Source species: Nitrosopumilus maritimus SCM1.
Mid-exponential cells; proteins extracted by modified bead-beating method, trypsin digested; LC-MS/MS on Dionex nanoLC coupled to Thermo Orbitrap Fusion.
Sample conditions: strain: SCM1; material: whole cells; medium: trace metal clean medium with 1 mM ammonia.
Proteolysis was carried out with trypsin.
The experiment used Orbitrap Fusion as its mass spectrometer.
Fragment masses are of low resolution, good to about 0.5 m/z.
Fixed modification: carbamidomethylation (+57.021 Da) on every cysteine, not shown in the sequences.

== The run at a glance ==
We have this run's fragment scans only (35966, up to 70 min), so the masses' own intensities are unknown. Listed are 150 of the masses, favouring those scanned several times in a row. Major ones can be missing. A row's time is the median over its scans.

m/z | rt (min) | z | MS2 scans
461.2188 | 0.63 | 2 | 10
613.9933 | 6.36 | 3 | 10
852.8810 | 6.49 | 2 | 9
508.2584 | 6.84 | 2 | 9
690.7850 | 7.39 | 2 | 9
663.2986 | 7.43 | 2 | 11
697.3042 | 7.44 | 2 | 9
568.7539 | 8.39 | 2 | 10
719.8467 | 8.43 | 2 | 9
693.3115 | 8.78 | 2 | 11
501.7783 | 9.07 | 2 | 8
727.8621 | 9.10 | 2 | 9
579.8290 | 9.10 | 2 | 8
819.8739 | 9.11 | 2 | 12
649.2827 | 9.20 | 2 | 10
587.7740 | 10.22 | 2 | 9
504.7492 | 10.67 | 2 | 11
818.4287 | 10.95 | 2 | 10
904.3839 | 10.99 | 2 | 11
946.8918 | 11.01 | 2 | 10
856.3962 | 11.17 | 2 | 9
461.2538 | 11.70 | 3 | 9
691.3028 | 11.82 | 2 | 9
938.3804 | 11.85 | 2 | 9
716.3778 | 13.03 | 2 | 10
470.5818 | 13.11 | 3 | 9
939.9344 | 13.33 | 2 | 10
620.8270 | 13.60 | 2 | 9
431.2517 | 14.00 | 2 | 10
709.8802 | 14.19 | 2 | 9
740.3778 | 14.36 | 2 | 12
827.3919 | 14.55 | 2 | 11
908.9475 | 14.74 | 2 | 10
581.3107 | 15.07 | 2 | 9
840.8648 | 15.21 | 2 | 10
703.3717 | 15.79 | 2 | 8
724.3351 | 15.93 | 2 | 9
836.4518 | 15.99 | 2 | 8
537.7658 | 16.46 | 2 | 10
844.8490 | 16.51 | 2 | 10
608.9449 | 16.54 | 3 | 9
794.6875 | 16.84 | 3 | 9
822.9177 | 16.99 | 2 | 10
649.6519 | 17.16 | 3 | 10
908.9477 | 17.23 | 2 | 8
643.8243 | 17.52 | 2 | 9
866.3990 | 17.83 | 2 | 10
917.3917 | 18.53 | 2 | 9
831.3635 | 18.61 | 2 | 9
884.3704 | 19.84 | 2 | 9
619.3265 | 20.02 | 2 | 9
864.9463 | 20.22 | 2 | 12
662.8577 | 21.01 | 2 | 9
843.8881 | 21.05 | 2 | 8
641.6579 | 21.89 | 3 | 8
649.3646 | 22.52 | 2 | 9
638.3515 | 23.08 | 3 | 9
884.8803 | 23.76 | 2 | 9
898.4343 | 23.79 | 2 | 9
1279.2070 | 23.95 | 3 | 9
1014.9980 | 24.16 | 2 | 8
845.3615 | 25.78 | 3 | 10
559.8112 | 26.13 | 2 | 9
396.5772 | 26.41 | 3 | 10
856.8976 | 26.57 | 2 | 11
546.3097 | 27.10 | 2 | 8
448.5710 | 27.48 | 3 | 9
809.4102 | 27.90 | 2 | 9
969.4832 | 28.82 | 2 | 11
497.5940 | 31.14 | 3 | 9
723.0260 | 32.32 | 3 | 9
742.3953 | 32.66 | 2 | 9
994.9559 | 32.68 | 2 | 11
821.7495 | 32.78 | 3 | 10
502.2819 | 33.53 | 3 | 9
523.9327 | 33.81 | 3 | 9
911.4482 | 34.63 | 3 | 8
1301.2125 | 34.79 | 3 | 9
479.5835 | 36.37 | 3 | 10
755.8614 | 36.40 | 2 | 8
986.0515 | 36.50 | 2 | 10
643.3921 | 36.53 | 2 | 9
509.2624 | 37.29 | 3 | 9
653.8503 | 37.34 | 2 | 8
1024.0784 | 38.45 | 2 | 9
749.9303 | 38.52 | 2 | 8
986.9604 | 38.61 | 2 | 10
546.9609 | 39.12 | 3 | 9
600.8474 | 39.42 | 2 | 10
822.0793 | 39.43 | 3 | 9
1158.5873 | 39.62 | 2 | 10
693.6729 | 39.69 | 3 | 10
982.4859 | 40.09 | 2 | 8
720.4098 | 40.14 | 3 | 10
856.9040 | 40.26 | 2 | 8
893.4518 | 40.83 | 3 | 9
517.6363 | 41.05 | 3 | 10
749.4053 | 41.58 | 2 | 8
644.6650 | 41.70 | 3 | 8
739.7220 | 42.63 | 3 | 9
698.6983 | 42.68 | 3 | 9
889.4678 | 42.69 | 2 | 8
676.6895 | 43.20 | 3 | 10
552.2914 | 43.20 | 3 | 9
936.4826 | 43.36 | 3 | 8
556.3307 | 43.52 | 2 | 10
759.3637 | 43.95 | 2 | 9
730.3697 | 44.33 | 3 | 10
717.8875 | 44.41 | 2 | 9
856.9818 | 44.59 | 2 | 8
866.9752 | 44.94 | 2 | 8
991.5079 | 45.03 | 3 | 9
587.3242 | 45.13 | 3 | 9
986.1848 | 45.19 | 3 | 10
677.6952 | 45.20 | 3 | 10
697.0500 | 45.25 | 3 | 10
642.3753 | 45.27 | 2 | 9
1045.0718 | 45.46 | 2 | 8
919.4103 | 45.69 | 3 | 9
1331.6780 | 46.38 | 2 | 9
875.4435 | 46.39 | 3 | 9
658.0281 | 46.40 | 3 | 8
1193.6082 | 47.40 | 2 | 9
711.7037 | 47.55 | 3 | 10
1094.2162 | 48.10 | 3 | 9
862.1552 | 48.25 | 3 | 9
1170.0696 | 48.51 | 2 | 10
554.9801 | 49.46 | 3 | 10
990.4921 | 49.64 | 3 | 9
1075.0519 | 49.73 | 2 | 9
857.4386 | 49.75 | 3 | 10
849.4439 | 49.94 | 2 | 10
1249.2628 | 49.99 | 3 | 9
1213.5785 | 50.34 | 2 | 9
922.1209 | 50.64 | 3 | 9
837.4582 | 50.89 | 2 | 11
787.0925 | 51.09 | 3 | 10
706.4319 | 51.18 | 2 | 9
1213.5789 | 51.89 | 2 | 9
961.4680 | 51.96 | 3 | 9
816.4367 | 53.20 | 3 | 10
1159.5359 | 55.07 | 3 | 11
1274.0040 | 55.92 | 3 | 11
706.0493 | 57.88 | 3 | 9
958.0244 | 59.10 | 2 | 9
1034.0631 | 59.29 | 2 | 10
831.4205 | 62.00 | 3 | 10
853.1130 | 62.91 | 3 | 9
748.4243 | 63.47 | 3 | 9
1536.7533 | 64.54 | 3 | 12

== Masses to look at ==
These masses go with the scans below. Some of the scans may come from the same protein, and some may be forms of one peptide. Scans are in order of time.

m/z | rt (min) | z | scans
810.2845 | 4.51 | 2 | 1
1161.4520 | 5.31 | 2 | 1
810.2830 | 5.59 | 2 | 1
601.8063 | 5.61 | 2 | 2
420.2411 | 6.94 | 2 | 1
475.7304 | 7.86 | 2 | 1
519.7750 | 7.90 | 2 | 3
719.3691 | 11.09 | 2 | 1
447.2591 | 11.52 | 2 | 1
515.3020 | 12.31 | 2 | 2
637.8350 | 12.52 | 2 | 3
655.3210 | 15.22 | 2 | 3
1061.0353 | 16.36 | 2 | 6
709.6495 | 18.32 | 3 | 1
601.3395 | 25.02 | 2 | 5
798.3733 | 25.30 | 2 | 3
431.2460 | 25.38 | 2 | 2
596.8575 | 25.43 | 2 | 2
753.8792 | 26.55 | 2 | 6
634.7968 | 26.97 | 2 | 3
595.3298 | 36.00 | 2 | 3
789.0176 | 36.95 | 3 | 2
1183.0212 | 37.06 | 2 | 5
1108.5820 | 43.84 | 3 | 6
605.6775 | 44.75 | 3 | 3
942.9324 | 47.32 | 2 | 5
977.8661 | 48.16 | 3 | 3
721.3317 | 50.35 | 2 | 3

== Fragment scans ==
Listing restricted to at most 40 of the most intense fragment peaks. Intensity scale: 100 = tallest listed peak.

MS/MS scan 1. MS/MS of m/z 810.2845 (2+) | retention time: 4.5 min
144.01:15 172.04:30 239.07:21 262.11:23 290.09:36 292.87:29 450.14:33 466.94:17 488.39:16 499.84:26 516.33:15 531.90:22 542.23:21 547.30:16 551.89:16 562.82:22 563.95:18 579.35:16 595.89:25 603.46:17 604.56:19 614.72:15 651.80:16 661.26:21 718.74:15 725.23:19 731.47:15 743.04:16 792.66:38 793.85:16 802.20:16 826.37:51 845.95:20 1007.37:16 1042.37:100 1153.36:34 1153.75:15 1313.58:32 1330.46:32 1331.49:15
ID: CECQSETGCSNCK
Probability correct: 0.99
Protein: DNA-directed RNA polymerase subunit Rpo3 (rpo3, A9A5C5)
Explained peaks: a2 (262.11), b2 (290.09), b3 (450.14), y6 (725.23), y7 (826.37), y9 (1042.37), b11 (1313.58), y11 (1330.46), y11 M+1 (1331.49)

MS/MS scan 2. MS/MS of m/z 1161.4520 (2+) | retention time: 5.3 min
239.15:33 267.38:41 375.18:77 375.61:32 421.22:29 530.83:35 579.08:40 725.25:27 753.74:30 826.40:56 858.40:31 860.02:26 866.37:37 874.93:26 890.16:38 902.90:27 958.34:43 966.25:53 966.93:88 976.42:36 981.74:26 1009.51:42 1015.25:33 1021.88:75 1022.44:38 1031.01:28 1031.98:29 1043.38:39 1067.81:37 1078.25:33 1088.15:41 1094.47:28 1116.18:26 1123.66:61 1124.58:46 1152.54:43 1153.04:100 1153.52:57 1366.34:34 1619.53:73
ID: FNEPSKCECQSETGCSNCK
Probability correct: 0.90
Protein: DNA-directed RNA polymerase subunit Rpo3 (rpo3, A9A5C5)
Explained peaks: y3 (421.22), y6 (725.25), y7 (826.40), y17++ (1031.01), y18++ (1088.15), y13 (1619.53)

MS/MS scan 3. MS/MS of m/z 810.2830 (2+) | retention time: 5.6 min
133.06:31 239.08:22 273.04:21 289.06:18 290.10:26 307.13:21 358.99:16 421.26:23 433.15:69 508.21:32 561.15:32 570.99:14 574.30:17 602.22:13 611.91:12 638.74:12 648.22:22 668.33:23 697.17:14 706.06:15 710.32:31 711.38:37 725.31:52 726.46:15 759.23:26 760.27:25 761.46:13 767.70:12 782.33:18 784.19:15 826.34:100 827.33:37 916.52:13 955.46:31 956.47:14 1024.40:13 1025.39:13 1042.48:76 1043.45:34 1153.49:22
The same precursor as scan 1. The peaks in common include that scan's b2, y6, y7 and y9.
ID: CECQSETGCSNCK
Probability correct: 0.99
Protein: DNA-directed RNA polymerase subunit Rpo3 (rpo3, A9A5C5)
Explained peaks: a1 (133.06), b2 (290.10), y2 (307.13), y3 (421.26), y4 (508.21), b4-NH3 (561.15), b5-NH3 (648.22), y5 (668.33), y6 (725.31), y6 M+1 (726.46), y7 (826.34), y7 M+1 (827.33), y8 (955.46), y8 M+1 (956.47), y9-H2O (1024.40), y9 (1042.48), y9 M+1 (1043.45), y10-NH3 (1153.49)

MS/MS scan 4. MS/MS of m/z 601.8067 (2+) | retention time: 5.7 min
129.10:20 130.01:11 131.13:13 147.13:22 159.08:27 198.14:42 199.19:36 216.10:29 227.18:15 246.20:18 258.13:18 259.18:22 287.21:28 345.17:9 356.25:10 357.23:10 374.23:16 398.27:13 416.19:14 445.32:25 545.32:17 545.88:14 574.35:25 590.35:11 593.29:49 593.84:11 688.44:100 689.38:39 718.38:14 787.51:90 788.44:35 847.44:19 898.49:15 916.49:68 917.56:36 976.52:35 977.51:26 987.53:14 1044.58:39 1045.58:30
ID: ASGAEVNEAQVK
Probability correct: 0.99
Protein: Large ribosomal subunit protein P1 (rpl12, A9A571)
Explained peaks: y1-H2O (129.10), a2 (131.13), y1 (147.13), b2 (159.08), b3-H2O (198.14), b3 (216.10), y2 (246.20), a4 (259.18), b4 (287.21), y6++ (345.17), y3-H2O (356.25), y3-NH3 (357.23), y3 (374.23), b5-H2O (398.27), b5 (416.19), y4 (445.32), y5 (574.35), precursor-H2O++ (593.29), y6 (688.44), y6 M+1 (689.38), y7 (787.51), y7 M+1 (788.44), y8-H2O (898.49), y8 (916.49), y8 M+1 (917.56), y9 (987.53), y10 (1044.58), y10 M+1 (1045.58)

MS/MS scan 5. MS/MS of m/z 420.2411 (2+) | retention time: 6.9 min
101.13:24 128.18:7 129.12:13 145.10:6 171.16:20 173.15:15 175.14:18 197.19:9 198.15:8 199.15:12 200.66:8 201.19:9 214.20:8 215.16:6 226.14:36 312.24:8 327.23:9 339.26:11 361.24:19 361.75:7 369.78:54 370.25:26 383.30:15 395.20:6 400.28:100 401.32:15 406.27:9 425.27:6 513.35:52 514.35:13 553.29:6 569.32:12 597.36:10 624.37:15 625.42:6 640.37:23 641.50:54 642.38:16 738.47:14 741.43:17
ID: TPQIPQR
Probability correct: 0.99
Protein: Phosphoribosylformylglycinamidine synthase subunit PurL (purL, A9A5G5)
Explained peaks: a2 (171.16), y1 (175.14), b2 (199.15), b3 (327.23), y6++ (369.78), y3-NH3 (383.30), y3 (400.28), y3 M+1 (401.32), y4 (513.35), y4 M+1 (514.35), y5-NH3 (624.37), y5-NH3 M+1 (625.42), y5 (641.50), y5 M+1 (642.38), y6 (738.47)

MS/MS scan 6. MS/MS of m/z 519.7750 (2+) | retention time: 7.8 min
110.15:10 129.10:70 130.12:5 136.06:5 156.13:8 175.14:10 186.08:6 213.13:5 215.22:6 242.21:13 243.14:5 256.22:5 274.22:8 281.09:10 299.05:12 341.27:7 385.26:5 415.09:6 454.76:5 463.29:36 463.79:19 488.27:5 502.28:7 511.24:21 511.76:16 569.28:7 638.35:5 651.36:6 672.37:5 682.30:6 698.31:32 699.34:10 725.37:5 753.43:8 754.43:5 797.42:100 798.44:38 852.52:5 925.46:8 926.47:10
ID: IKVECYAR
Probability correct: 0.99
Protein: DNA-directed RNA polymerase subunit Rpo3 (rpo3, A9A5C5)
Explained peaks: Y immonium (136.06), y1 (175.14), b2 (242.21), b3 (341.27), y7++ (463.29), precursor-NH3++ (511.76), y4 (569.28), y5 (698.31), y5 M+1 (699.34), y6 (797.42), y6 M+1 (798.44), y7 (925.46)

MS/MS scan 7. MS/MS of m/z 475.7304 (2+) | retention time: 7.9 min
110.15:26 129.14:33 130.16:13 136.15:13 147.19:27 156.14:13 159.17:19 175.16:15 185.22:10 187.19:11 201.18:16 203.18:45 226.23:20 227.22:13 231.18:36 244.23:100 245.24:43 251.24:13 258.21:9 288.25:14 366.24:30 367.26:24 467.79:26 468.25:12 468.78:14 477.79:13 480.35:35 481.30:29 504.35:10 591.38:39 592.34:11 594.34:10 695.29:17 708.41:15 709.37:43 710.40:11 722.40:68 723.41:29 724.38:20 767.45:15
ID: QCYINPR
Probability correct: 0.40
Also possible: GVSVEDTDK picked at isotope +1 (0.05); something unlisted (0.55)
Different peptides fit this precursor.
Protein: Phosphoribosylformylglycinamidine synthase subunit PurL (purL, A9A5G5), if the peptide is right
Explained peaks (best match): Y immonium (136.15), y1 (175.16)

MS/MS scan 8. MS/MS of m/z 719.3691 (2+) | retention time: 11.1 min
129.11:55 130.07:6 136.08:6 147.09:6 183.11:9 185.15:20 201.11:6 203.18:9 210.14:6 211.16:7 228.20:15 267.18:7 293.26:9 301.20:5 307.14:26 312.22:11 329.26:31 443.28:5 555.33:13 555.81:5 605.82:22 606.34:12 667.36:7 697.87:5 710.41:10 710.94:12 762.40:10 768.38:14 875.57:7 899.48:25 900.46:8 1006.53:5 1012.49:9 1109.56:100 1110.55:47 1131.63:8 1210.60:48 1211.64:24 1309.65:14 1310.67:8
ID: KVTPIMTCTVCK
Probability correct: 0.99
Protein: Large ribosomal subunit protein eL42 (rpl44e, A9A5Z7)
Explained peaks: y1-H2O (129.11), y1 (147.09), b2-H2O (210.14), b2-NH3 (211.16), b2 (228.20), a3 (301.20), y2 (307.14), b3-NH3 (312.22), b3 (329.26), y9++ (555.33), y10++ (605.82), y5 (667.36), precursor-H2O++ (710.41), y6 (768.38), y7 (899.48), y7 M+1 (900.46), y8 (1012.49), y9 (1109.56), y9 M+1 (1110.55), b10 (1131.63), y10 (1210.60), y10 M+1 (1211.64), y11 (1309.65), y11 M+1 (1310.67)

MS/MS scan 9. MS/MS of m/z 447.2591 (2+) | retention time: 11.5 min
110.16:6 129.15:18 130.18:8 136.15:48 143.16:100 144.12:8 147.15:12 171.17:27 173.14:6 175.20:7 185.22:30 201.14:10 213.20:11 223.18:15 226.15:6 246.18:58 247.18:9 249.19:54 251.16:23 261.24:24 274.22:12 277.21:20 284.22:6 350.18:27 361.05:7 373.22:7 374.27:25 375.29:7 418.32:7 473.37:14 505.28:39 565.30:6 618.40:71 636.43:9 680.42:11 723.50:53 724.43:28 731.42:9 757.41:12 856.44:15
ID: AVSYVLNK
Probability correct: 0.99
Protein: CBS domain containing protein (Nmar_0764, A9A4H1)
Explained peaks: y1-H2O (129.15), Y immonium (136.15), a2 (143.16), y1 (147.15), b2 (171.17), y2 (261.24), y3 (374.27), y3 M+1 (375.29), y4 (473.37), y5 (636.43), y6 (723.50), y6 M+1 (724.43)

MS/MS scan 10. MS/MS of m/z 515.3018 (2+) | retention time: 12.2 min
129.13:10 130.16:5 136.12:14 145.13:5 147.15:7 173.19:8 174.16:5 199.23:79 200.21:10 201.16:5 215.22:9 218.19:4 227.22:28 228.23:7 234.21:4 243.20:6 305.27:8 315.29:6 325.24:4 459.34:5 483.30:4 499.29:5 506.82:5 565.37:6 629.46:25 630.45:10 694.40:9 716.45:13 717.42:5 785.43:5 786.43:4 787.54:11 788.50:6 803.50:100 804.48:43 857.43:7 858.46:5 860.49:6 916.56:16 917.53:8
ID: LLSSPNIASK
Probability correct: 0.99
Protein: Phosphoribosylformylglycinamidine synthase subunit PurL (purL, A9A5G5)
Explained peaks: y1-H2O (129.13), y1 (147.15), a2 (199.23), b2 (227.22), y2 (234.21), y3 (305.27), y6++ (315.29), y6 (629.46), y6 M+1 (630.45), y7 (716.45), y7 M+1 (717.42), y8-H2O (785.43), y8 (803.50), y8 M+1 (804.48), y9 (916.56), y9 M+1 (917.53)

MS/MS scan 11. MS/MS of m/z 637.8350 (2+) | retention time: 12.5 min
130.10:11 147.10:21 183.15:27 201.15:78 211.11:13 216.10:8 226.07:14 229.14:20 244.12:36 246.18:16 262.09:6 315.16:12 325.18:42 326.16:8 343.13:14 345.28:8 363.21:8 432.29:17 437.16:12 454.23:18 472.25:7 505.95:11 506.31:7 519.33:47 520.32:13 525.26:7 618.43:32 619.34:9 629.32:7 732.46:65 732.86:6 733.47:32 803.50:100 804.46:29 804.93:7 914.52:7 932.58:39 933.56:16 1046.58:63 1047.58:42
ID: EVNEANVSSVVK
Probability correct: 0.99
Protein: Large ribosomal subunit protein P1 (rpl12, A9A571)
Explained peaks: y1-NH3 (130.10), y1 (147.10), a2 (201.15), b2-H2O (211.11), b2 (229.14), y2 (246.18), a3 (315.16), b3-H2O (325.18), b3 (343.13), y3 (345.28), y4 (432.29), b4-H2O (454.23), b4 (472.25), y5 (519.33), y5 M+1 (520.32), b5-H2O (525.26), y6 (618.43), y6 M+1 (619.34), y7 (732.46), y8 (803.50), y8 M+1 (804.46), y9-H2O (914.52), y9 (932.58), y9 M+1 (933.56), y10 (1046.58), y10 M+1 (1047.58)

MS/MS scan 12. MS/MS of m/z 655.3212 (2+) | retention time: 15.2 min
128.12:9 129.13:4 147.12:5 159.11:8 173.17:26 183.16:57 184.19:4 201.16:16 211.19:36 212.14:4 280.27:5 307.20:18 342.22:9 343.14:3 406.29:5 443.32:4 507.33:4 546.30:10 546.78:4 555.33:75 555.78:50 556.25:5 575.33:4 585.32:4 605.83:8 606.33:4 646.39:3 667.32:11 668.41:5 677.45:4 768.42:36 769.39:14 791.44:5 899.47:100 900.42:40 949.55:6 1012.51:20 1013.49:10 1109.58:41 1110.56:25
Against scan 8, this peptide measures about 128.10 Da lighter. Recurring here: that scan's y2, y5, y6, y7, y8, y9, y9++ and y10++. Moved by the same mass: scan 8's b3 to 201.16 (b2 here).
ID: VTPIMTCTVCK
Probability correct: 0.99
Protein: Large ribosomal subunit protein eL42 (rpl44e, A9A5Z7)
Explained peaks: y1 (147.12), a2 (173.17), b2-H2O (183.16), b2 (201.16), b3-H2O (280.27), y2 (307.20), y3 (406.29), y4 (507.33), y9-H2O++ (546.30), y9++ (555.33), y10++ (605.83), precursor-H2O++ (646.39), y5 (667.32), y5 M+1 (668.41), y6 (768.42), y6 M+1 (769.39), y7 (899.47), y7 M+1 (900.42), y8 (1012.51), y8 M+1 (1013.49), y9 (1109.58), y9 M+1 (1110.56)

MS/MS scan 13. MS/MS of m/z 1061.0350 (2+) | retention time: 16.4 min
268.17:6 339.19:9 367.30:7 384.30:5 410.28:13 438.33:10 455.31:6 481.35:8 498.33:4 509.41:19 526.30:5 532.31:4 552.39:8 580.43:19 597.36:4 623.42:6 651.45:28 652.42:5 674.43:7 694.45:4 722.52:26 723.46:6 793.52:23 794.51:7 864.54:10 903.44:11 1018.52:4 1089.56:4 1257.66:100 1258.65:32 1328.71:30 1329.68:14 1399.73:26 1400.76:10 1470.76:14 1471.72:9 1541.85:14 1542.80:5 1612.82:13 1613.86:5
ID: AAPVAVAAAAAPAADGGDAAAGGEAK
Probability correct: 0.99
Protein: Large ribosomal subunit protein P1 (rpl12, A9A571)
Explained peaks: b4 (339.19), b5 (410.28), a6 (481.35), b6 (509.41), y6 (532.31), a7 (552.39), b7 (580.43), a8 (623.42), b8 (651.45), b8 M+1 (652.42), y8 (674.43), a9 (694.45), b9 (722.52), b9 M+1 (723.46), b10 (793.52), b10 M+1 (794.51), b11 (864.54), y11 (903.44), y12 (1018.52), y13 (1089.56), y15 (1257.66), y15 M+1 (1258.65), y16 (1328.71), y16 M+1 (1329.68), y17 (1399.73), y17 M+1 (1400.76), y18 (1470.76), y18 M+1 (1471.72), y19 (1541.85), y19 M+1 (1542.80), y20 (1612.82), y20 M+1 (1613.86)

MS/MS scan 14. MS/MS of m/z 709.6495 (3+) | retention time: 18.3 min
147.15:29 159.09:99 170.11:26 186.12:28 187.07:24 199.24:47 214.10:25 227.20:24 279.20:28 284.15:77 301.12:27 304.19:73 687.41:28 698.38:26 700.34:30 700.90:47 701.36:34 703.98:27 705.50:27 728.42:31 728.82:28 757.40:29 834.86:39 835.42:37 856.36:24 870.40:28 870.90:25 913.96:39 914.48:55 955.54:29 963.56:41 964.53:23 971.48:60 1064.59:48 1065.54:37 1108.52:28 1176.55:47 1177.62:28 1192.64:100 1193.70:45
ID: WNSANVSM(+15.99)LTETDKDDER
Probability correct: 0.90
Protein: DNA-directed RNA polymerase subunit Rpo3 (rpo3, A9A5C5)
Explained peaks: W immonium (159.09), b2-NH3 (284.15), b2 (301.12), y2 (304.19), precursor-H2O+++ (703.98), y12++ (728.42), y14++ (834.86), y15++ (870.40), y16++ (913.96), y9 (1108.52)

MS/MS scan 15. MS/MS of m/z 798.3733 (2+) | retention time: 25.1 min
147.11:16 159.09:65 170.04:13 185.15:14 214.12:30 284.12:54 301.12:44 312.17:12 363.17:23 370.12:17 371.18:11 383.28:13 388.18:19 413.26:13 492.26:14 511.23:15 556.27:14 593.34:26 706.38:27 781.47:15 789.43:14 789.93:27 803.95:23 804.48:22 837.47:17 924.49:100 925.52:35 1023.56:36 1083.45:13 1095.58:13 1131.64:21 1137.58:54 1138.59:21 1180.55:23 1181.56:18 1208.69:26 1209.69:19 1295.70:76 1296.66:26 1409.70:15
ID: WNSANVSMLTETDK
Probability correct: 0.99
Protein: DNA-directed RNA polymerase subunit Rpo3 (rpo3, A9A5C5)
Explained peaks: y1 (147.11), b2-NH3 (284.12), b2 (301.12), y3 (363.17), b3-H2O (370.12), b3 (388.18), y4 (492.26), b5-NH3 (556.27), y5 (593.34), y6 (706.38), precursor-H2O++ (789.43), y7 (837.47), y8 (924.49), y8 M+1 (925.52), y9 (1023.56), y10 (1137.58), y10 M+1 (1138.59), y11 (1208.69), y11 M+1 (1209.69), y12 (1295.70), y12 M+1 (1296.66), y13 (1409.70)

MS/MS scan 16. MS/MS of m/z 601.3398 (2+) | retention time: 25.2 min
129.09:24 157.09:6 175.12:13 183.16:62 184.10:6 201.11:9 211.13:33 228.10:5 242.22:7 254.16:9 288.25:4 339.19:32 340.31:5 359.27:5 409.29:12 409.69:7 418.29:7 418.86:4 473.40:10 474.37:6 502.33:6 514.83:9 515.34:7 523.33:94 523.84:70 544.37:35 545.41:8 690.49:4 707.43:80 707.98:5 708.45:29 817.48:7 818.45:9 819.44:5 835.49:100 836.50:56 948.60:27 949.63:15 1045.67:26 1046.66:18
ID: GVPLQYANALR
Probability correct: 0.99
Protein: DNA-directed RNA polymerase subunit Rpo3 (rpo3, A9A5C5)
Explained peaks: a2 (129.09), b2 (157.09), y1 (175.12), b3 (254.16), y2 (288.25), a4 (339.19), y3 (359.27), y7++ (418.29), y4 (473.40), y9++ (523.33), y5 (544.37), y5 M+1 (545.41), y6-NH3 (690.49), y6 (707.43), y7-H2O (817.48), y7-NH3 (818.45), y7-NH3 M+1 (819.44), y7 (835.49), y7 M+1 (836.50), y8 (948.60), y8 M+1 (949.63), y9 (1045.67), y9 M+1 (1046.66)

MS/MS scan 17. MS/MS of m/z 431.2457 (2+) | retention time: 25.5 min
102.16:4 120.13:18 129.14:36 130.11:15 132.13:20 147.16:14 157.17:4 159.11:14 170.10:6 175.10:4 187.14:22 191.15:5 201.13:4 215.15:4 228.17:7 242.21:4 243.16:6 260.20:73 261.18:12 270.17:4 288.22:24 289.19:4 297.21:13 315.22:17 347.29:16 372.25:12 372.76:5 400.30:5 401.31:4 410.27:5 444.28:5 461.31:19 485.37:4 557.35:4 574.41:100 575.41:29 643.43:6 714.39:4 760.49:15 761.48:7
ID: TWLNSLK
Probability correct: 0.99
Protein: Phosphoribosylformylglycinamidine synthase subunit PurL (purL, A9A5G5)
Explained peaks: y1-H2O (129.14), y1 (147.16), W immonium (159.11), y2-H2O (242.21), y2-NH3 (243.16), y2 or a2 (260.20), b2-H2O (270.17), b2 (288.22), y3 (347.29), b3 (401.31), y4-NH3 (444.28), y4 (461.31), y5-NH3 (557.35), y5 (574.41), y5 M+1 (575.41), y6 (760.49), y6 M+1 (761.48)

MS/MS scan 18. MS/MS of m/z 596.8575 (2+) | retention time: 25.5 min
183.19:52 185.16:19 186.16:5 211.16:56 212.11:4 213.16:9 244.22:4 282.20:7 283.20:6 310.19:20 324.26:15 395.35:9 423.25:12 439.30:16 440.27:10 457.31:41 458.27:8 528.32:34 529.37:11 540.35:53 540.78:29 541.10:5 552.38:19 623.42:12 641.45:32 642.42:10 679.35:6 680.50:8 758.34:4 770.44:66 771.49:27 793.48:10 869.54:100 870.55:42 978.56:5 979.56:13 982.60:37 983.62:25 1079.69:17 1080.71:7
ID: IPIVELAPGQR
Probability correct: 0.99
Protein: DNA-directed RNA polymerase subunit Rpo3 (rpo3, A9A5C5)
Explained peaks: a2 (183.19), b2 (211.16), b3 (324.26), a4 (395.35), b4 (423.25), y4-H2O (439.30), y4 (457.31), y4 M+1 (458.27), y5 (528.32), y5 M+1 (529.37), y10++ (540.35), b5 (552.38), y6-H2O (623.42), y6 (641.45), y6 M+1 (642.42), y7 (770.44), y7 M+1 (771.49), y8 (869.54), y8 M+1 (870.55), y9 (982.60), y9 M+1 (983.62), y10 (1079.69), y10 M+1 (1080.71)

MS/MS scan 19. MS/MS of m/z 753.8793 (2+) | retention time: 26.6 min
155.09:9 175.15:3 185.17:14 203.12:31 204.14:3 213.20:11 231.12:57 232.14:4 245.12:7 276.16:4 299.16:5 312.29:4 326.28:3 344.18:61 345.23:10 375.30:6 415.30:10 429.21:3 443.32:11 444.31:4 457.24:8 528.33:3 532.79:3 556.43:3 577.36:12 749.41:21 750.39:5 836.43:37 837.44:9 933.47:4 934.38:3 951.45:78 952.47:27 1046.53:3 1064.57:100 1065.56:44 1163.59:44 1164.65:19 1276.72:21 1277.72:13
ID: VMLVLDSGDSDVTR
Probability correct: 0.99
Protein: DNA-directed RNA polymerase subunit Rpo3 (rpo3, A9A5C5)
Explained peaks: y1 (175.15), a2 (203.12), b2-H2O (213.20), b2 (231.12), y2 (276.16), b3-H2O (326.28), b3 (344.18), y3 (375.30), a4 (415.30), b4 (443.32), b4 M+1 (444.31), a5 (528.33), y10++ (532.79), b5 (556.43), y5 (577.36), y7 (749.41), y7 M+1 (750.39), y8 (836.43), y8 M+1 (837.44), y9-H2O (933.47), y9 (951.45), y9 M+1 (952.47), y10-H2O (1046.53), y10 (1064.57), y10 M+1 (1065.56), y11 (1163.59), y11 M+1 (1164.65), y12 (1276.72), y12 M+1 (1277.72)

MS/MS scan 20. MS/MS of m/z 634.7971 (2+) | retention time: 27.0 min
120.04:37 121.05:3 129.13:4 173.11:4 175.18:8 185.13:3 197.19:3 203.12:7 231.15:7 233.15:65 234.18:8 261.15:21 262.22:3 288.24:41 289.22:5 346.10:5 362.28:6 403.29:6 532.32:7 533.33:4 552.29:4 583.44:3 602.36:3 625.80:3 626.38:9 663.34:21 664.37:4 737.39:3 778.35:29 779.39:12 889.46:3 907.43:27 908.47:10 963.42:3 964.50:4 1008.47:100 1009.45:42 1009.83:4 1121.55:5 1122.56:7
ID: FLTEDMEDIR
Probability correct: 0.99
Protein: CASTOR ACT domain-containing protein (Nmar_0009, A9A500)
Explained peaks: y1 (175.18), a2 (233.15), b2 (261.15), y2 (288.24), b3 (362.28), y3 (403.29), y4 (532.32), y9-H2O++ (552.29), precursor-H2O++ (625.80), y5 (663.34), y5 M+1 (664.37), b6 (737.39), y6 (778.35), y6 M+1 (779.39), y7-H2O (889.46), y7 (907.43), y7 M+1 (908.47), b8-H2O (963.42), y8 (1008.47), y8 M+1 (1009.45), y9 (1121.55)

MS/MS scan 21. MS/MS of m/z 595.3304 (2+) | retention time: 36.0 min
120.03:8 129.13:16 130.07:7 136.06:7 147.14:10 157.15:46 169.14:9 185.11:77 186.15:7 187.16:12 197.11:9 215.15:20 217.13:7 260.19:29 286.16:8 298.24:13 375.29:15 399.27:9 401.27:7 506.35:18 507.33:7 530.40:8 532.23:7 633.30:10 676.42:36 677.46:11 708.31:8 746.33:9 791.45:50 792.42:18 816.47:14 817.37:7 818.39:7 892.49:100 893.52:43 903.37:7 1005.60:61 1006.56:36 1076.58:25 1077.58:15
ID: LALTDGIMDIK
Probability correct: 0.99
Protein: CASTOR ACT domain-containing protein (Nmar_0009, A9A500)
Explained peaks: y1-H2O (129.13), y1 (147.14), a2 (157.15), b2 (185.11), y2 (260.19), b3 (298.24), y3 (375.29), b4 (399.27), y4 (506.35), y4 M+1 (507.33), y6 (676.42), y6 M+1 (677.46), y7 (791.45), y7 M+1 (792.42), y8 (892.49), y8 M+1 (893.52), y9 (1005.60), y9 M+1 (1006.56), y10 (1076.58), y10 M+1 (1077.58)

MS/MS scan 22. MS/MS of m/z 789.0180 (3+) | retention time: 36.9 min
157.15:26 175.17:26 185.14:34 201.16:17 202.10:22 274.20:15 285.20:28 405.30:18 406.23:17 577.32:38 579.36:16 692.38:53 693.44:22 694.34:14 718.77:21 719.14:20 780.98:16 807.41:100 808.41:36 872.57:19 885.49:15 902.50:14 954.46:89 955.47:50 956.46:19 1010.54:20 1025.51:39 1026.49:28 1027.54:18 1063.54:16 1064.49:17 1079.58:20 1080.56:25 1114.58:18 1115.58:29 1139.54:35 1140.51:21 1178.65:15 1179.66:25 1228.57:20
ID: IASIEEYEAGYNAFDDGDMVR
Probability correct: 0.99
Protein: Exosome complex component Csl4 (csl4, A9A5Y4)
Explained peaks: a2 or y1-H2O (157.15), y1 (175.17), b2 (185.14), y2 (274.20), y3 (405.30), y5 (577.32), y6 (692.38), y6 M+1 (693.44), y7 (807.41), y7 M+1 (808.41), y8 (954.46), y8 M+1 (955.47), y9 (1025.51), y9 M+1 (1026.49), b10 (1063.54), y10 (1139.54), y10 M+1 (1140.51)

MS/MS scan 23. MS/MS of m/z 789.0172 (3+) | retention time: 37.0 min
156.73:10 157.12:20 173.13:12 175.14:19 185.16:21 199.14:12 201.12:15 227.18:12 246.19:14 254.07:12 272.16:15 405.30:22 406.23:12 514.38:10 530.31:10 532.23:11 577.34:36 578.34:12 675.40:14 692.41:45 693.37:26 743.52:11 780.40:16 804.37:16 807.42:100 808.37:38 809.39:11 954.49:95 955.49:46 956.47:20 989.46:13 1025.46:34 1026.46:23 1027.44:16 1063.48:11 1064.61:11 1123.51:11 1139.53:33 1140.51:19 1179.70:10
Same precursor as scan 22 and at about the same time. Shared peaks include scan 22's y1, y3, y5, y6, y7, y8, y9 and y10.
ID: IASIEEYEAGYNAFDDGDMVR
Probability correct: 0.99
Protein: Exosome complex component Csl4 (csl4, A9A5Y4)
Explained peaks: y1-H2O or a2 (157.12), y1 (175.14), b2 (185.16), b3 (272.16), y3 (405.30), b5 (514.38), b10++ (532.23), y5 (577.34), y5 M+1 (578.34), y6-NH3 (675.40), y6 (692.41), y6 M+1 (693.37), y7 (807.42), y7 M+1 (808.37), y8 (954.49), y8 M+1 (955.49), y9 (1025.46), y9 M+1 (1026.46), b10 (1063.48), y10 (1139.53), y10 M+1 (1140.51)

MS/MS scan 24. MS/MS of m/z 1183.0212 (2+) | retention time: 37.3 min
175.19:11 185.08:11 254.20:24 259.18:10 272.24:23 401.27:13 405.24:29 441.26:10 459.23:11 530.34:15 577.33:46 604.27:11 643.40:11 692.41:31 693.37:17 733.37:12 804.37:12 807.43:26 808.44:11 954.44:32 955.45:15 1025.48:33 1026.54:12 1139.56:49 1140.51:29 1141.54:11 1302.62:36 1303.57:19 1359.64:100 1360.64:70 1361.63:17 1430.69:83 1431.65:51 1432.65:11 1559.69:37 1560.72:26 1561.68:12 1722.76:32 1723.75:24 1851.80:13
The same neutral mass as scan 23, at another charge and at about the same time. The peaks in common include scan 23's y1, y3, y5, y6, y7, y8, y9 and y10.
ID: IASIEEYEAGYNAFDDGDMVR
Probability correct: 0.99
Protein: Exosome complex component Csl4 (csl4, A9A5Y4)
Explained peaks: y1 (175.19), b2 (185.08), b3-H2O (254.20), b3 (272.24), y3 (405.24), y5 (577.33), b6 (643.40), y6 (692.41), y6 M+1 (693.37), y7 (807.43), y7 M+1 (808.44), y8 (954.44), y8 M+1 (955.45), y9 (1025.48), y9 M+1 (1026.54), y10 (1139.56), y10 M+1 (1140.51), y11 (1302.62), y11 M+1 (1303.57), y12 (1359.64), y12 M+1 (1360.64), y13 (1430.69), y13 M+1 (1431.65), y14 (1559.69), y14 M+1 (1560.72), y15 (1722.76), y15 M+1 (1723.75), y16 (1851.80)

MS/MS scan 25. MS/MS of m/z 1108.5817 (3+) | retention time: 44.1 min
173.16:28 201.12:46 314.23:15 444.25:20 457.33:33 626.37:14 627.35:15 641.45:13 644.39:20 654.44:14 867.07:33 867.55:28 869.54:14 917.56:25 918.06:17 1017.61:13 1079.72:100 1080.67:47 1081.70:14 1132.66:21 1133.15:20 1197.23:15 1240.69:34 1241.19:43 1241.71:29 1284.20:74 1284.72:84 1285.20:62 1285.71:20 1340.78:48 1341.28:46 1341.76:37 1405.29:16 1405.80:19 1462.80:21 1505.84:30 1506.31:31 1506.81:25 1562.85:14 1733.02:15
Relative to scan 18, this peptide measures about 2131.02 Da heavier. Recurring here: that scan's y4, y6, y8 and y10.
ID: TVLSNELSSEDDSITPISDKIPIVELAPGQR
Probability correct: 0.99
Protein: DNA-directed RNA polymerase subunit Rpo3 (rpo3, A9A5C5)
Explained peaks: a2 (173.16), b2 (201.12), b3 (314.23), y4 (457.33), b6-H2O (626.37), b6-NH3 (627.35), y6 (641.45), b6 (644.39), y16++ (867.07), y8 (869.54), y17++ (917.56), y19++ (1017.61), y10 (1079.72), y10 M+1 (1080.67), y21++ (1132.66), y22++ (1197.23), y23++ (1240.69), y24++ (1284.20), y25++ (1340.78), y26++ (1405.29), y28++ or y14-NH3 (1505.84), y16 (1733.02)

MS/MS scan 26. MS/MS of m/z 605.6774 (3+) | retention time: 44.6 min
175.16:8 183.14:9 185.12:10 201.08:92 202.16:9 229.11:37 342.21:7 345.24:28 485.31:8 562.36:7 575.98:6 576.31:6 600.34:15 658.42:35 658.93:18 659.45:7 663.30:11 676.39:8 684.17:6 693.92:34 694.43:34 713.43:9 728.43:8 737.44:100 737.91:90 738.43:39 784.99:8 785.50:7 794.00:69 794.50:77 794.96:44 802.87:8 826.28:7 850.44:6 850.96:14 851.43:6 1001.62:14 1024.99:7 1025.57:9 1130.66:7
ID: DILSAGTRPIAIFDGLR
Probability correct: 0.99
Protein: Phosphoribosylformylglycinamidine synthase subunit PurL (purL, A9A5G5)
Explained peaks: y1 (175.16), a2 (201.08), b2 (229.11), b3 (342.21), y3 (345.24), b7 or y12++ (658.42), y13++ (693.92), y14-H2O++ (728.43), y14++ (737.44), y15-H2O++ (784.99), y15++ (794.00), y16++ (850.96), y9 (1001.62)

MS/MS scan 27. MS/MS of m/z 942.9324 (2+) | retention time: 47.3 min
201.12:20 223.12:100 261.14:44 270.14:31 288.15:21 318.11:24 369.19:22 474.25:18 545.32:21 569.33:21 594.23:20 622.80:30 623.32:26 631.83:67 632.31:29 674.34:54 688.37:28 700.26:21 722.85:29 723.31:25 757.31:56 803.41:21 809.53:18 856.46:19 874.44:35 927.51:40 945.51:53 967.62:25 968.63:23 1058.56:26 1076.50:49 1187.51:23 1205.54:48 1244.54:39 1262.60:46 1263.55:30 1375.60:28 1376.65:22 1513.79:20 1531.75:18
ID: EEGKTEEAAMEGLSSLFG
Probability correct: 0.99
Protein: Large ribosomal subunit protein P1 (rpl12, A9A571)
Explained peaks: y2 (223.12), a3 (288.15), b5 (545.32), y6 (623.32), b12++ (631.83), b6 (674.34), b13++ (688.37), b7 (803.41), y8 (809.53), b8-H2O (856.46), b8 (874.44), b9-H2O (927.51), b9 (945.51), b10-H2O (1058.56), b10 (1076.50), b11-H2O (1187.51), b11 (1205.54), b12-H2O (1244.54), b12 (1262.60), b12 M+1 (1263.55), b13 (1375.60), b13 M+1 (1376.65), b15-H2O (1531.75)

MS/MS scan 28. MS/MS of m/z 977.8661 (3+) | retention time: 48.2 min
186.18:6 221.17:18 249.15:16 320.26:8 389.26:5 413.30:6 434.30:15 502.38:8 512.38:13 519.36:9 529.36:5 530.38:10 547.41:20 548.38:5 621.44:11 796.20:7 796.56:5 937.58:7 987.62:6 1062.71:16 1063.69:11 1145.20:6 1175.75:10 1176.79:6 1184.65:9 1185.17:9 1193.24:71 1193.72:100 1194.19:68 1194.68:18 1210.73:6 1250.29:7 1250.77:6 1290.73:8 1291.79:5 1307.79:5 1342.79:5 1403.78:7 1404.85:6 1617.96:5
ID: TFANLPTDVVANATLLDLPSKEPTYLK
Probability correct: 0.90
Protein: Phosphoribosylformylglycinamidine synthase subunit PurL (purL, A9A5G5)
Explained peaks: a2 (221.17), b2 (249.15), b3 (320.26), b4 (434.30), a5 (519.36), b5-H2O (529.36), b5-NH3 (530.38), b5 (547.41), b5 M+1 (548.38), y5 (621.44), y17++ (937.58), y9 (1062.71), y9 M+1 (1063.69), y10 (1175.75), y10 M+1 (1176.79), y22++ (1193.24), y11 (1290.73), y11 M+1 (1291.79), y12 (1403.78), y12 M+1 (1404.85), y14 (1617.96)

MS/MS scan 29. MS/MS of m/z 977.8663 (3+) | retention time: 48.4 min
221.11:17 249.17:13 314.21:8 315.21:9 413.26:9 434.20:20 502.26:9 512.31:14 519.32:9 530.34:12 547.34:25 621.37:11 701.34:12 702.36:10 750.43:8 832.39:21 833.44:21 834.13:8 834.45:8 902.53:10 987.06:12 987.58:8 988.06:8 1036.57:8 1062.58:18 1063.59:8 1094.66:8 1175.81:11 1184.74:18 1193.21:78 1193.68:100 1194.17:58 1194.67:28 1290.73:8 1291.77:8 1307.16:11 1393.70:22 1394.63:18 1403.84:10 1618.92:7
The same precursor as scan 28 and at about the same time. The peaks in common include scan 28's b4, b5, y5, y9, y10, y11, y12 and y22++.
ID: TFANLPTDVVANATLLDLPSKEPTYLK
Probability correct: 0.99
Protein: Phosphoribosylformylglycinamidine synthase subunit PurL (purL, A9A5G5)
Explained peaks: a2 (221.11), b2 (249.17), b4 (434.20), a5 (519.32), b5-NH3 (530.34), b5 (547.34), y5 (621.37), y6 (750.43), a8 (832.39), y18++ (987.06), y19++ (1036.57), y9 (1062.58), y9 M+1 (1063.59), y10 (1175.81), y22++ (1193.21), y11 (1290.73), y24++ (1307.16), b26++ (1393.70), y12 (1403.84)

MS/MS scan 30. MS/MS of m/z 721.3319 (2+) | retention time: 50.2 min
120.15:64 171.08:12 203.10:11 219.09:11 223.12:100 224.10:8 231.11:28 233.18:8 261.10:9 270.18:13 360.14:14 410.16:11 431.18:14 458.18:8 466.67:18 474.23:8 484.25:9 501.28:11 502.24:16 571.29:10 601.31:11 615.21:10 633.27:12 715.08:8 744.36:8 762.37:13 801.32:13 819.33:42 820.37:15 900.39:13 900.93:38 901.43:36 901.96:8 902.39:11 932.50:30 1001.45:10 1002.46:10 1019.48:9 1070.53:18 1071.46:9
Relative to scan 27, the neutral mass is about 443.20 Da lighter. The peaks in common include scan 27's y2. Moved by the same mass: that scan's b6 to 231.11 (b2 here), b7 to 360.14 (b3 here), b8 to 431.18 (b4 here), b9 to 502.24 (b5 here), b10 to 633.27 (b6 here).
ID: TEEAAMEGLSSLFG
Probability correct: 0.99
Protein: Large ribosomal subunit protein P1 (rpl12, A9A571)
Explained peaks: F immonium (120.15), a2 (203.10), y2 (223.12), b2 (231.11), b3 (360.14), b4 (431.18), a5 (474.23), b5-H2O (484.25), b5 (502.24), b6-H2O (615.21), b6 (633.27), b7-H2O (744.36), b7 (762.37), b8-H2O (801.32), b8 (819.33), b8 M+1 (820.37), b9 (932.50), b10-H2O (1001.45), b10 (1019.48)

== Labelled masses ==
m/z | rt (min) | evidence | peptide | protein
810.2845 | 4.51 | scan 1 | CECQSETGCSNCK | rpo3
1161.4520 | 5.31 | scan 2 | FNEPSKCECQSETGCSNCK | rpo3
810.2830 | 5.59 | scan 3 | CECQSETGCSNCK | rpo3
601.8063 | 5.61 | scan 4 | ASGAEVNEAQVK | rpl12
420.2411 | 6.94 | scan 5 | TPQIPQR | purL
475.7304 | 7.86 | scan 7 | QCYINPR (only a guess) | purL, if the peptide is right
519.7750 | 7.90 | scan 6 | IKVECYAR | rpo3
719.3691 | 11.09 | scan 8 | KVTPIMTCTVCK | rpl44e
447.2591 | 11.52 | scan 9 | AVSYVLNK | CBS domain containing protein (A9A4H1)
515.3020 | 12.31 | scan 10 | LLSSPNIASK | purL
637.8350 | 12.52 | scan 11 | EVNEANVSSVVK | rpl12
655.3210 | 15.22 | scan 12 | VTPIMTCTVCK | rpl44e
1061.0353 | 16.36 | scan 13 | AAPVAVAAAAAPAADGGDAAAGGEAK | rpl12
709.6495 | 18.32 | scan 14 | WNSANVSM(+15.99)LTETDKDDER | rpo3
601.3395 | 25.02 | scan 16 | GVPLQYANALR | rpo3
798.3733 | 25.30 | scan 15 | WNSANVSMLTETDK | rpo3
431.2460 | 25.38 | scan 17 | TWLNSLK | purL
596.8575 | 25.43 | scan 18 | IPIVELAPGQR | rpo3
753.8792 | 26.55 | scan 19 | VMLVLDSGDSDVTR | rpo3
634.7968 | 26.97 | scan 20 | FLTEDMEDIR | CASTOR ACT domain-containing protein (A9A500)
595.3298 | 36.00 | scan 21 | LALTDGIMDIK | CASTOR ACT domain-containing protein (A9A500)
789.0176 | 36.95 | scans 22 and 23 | IASIEEYEAGYNAFDDGDMVR | csl4
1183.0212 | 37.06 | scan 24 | IASIEEYEAGYNAFDDGDMVR | csl4
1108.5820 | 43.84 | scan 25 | TVLSNELSSEDDSITPISDKIPIVELAPGQR | rpo3
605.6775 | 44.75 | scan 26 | DILSAGTRPIAIFDGLR | purL
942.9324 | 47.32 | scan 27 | EEGKTEEAAMEGLSSLFG | rpl12
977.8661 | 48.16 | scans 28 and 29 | TFANLPTDVVANATLLDLPSKEPTYLK | purL
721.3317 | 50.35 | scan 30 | TEEAAMEGLSSLFG | rpl12

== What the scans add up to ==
- Scans 1, 2, 3, 6, 14, 15, 16, 18, 19 and 25: 9 peptides of DNA-directed RNA polymerase subunit Rpo3 (rpo3, A9A5C5). These scans cover residues 29-39, 84-155 and 165-182 of its 221 residues.
- Scans 4, 11, 13, 27 and 30: 5 peptides of Large ribosomal subunit protein P1 (rpl12, A9A571). These scans cover residues 16-39, 56-81 and 88-105 of its 105 residues.
- Scans 5, 10, 17, 26, 28 and 29: 5 peptides of Phosphoribosylformylglycinamidine synthase subunit PurL (purL, A9A5G5). These scans cover residues 102-118, 342-368, 389-398, 539-545 and 709-715 of its 721 residues. Scan 7 may belong here too.
- Scans 8 and 12: 2 peptides of Large ribosomal subunit protein eL42 (rpl44e, A9A5Z7). These scans cover residues 64-75 of its 93 residues.
- Scans 20 and 21: 2 peptides of CASTOR ACT domain-containing protein (Nmar_0009, A9A500). These scans cover residues 80-90 and 126-135 of its 216 residues.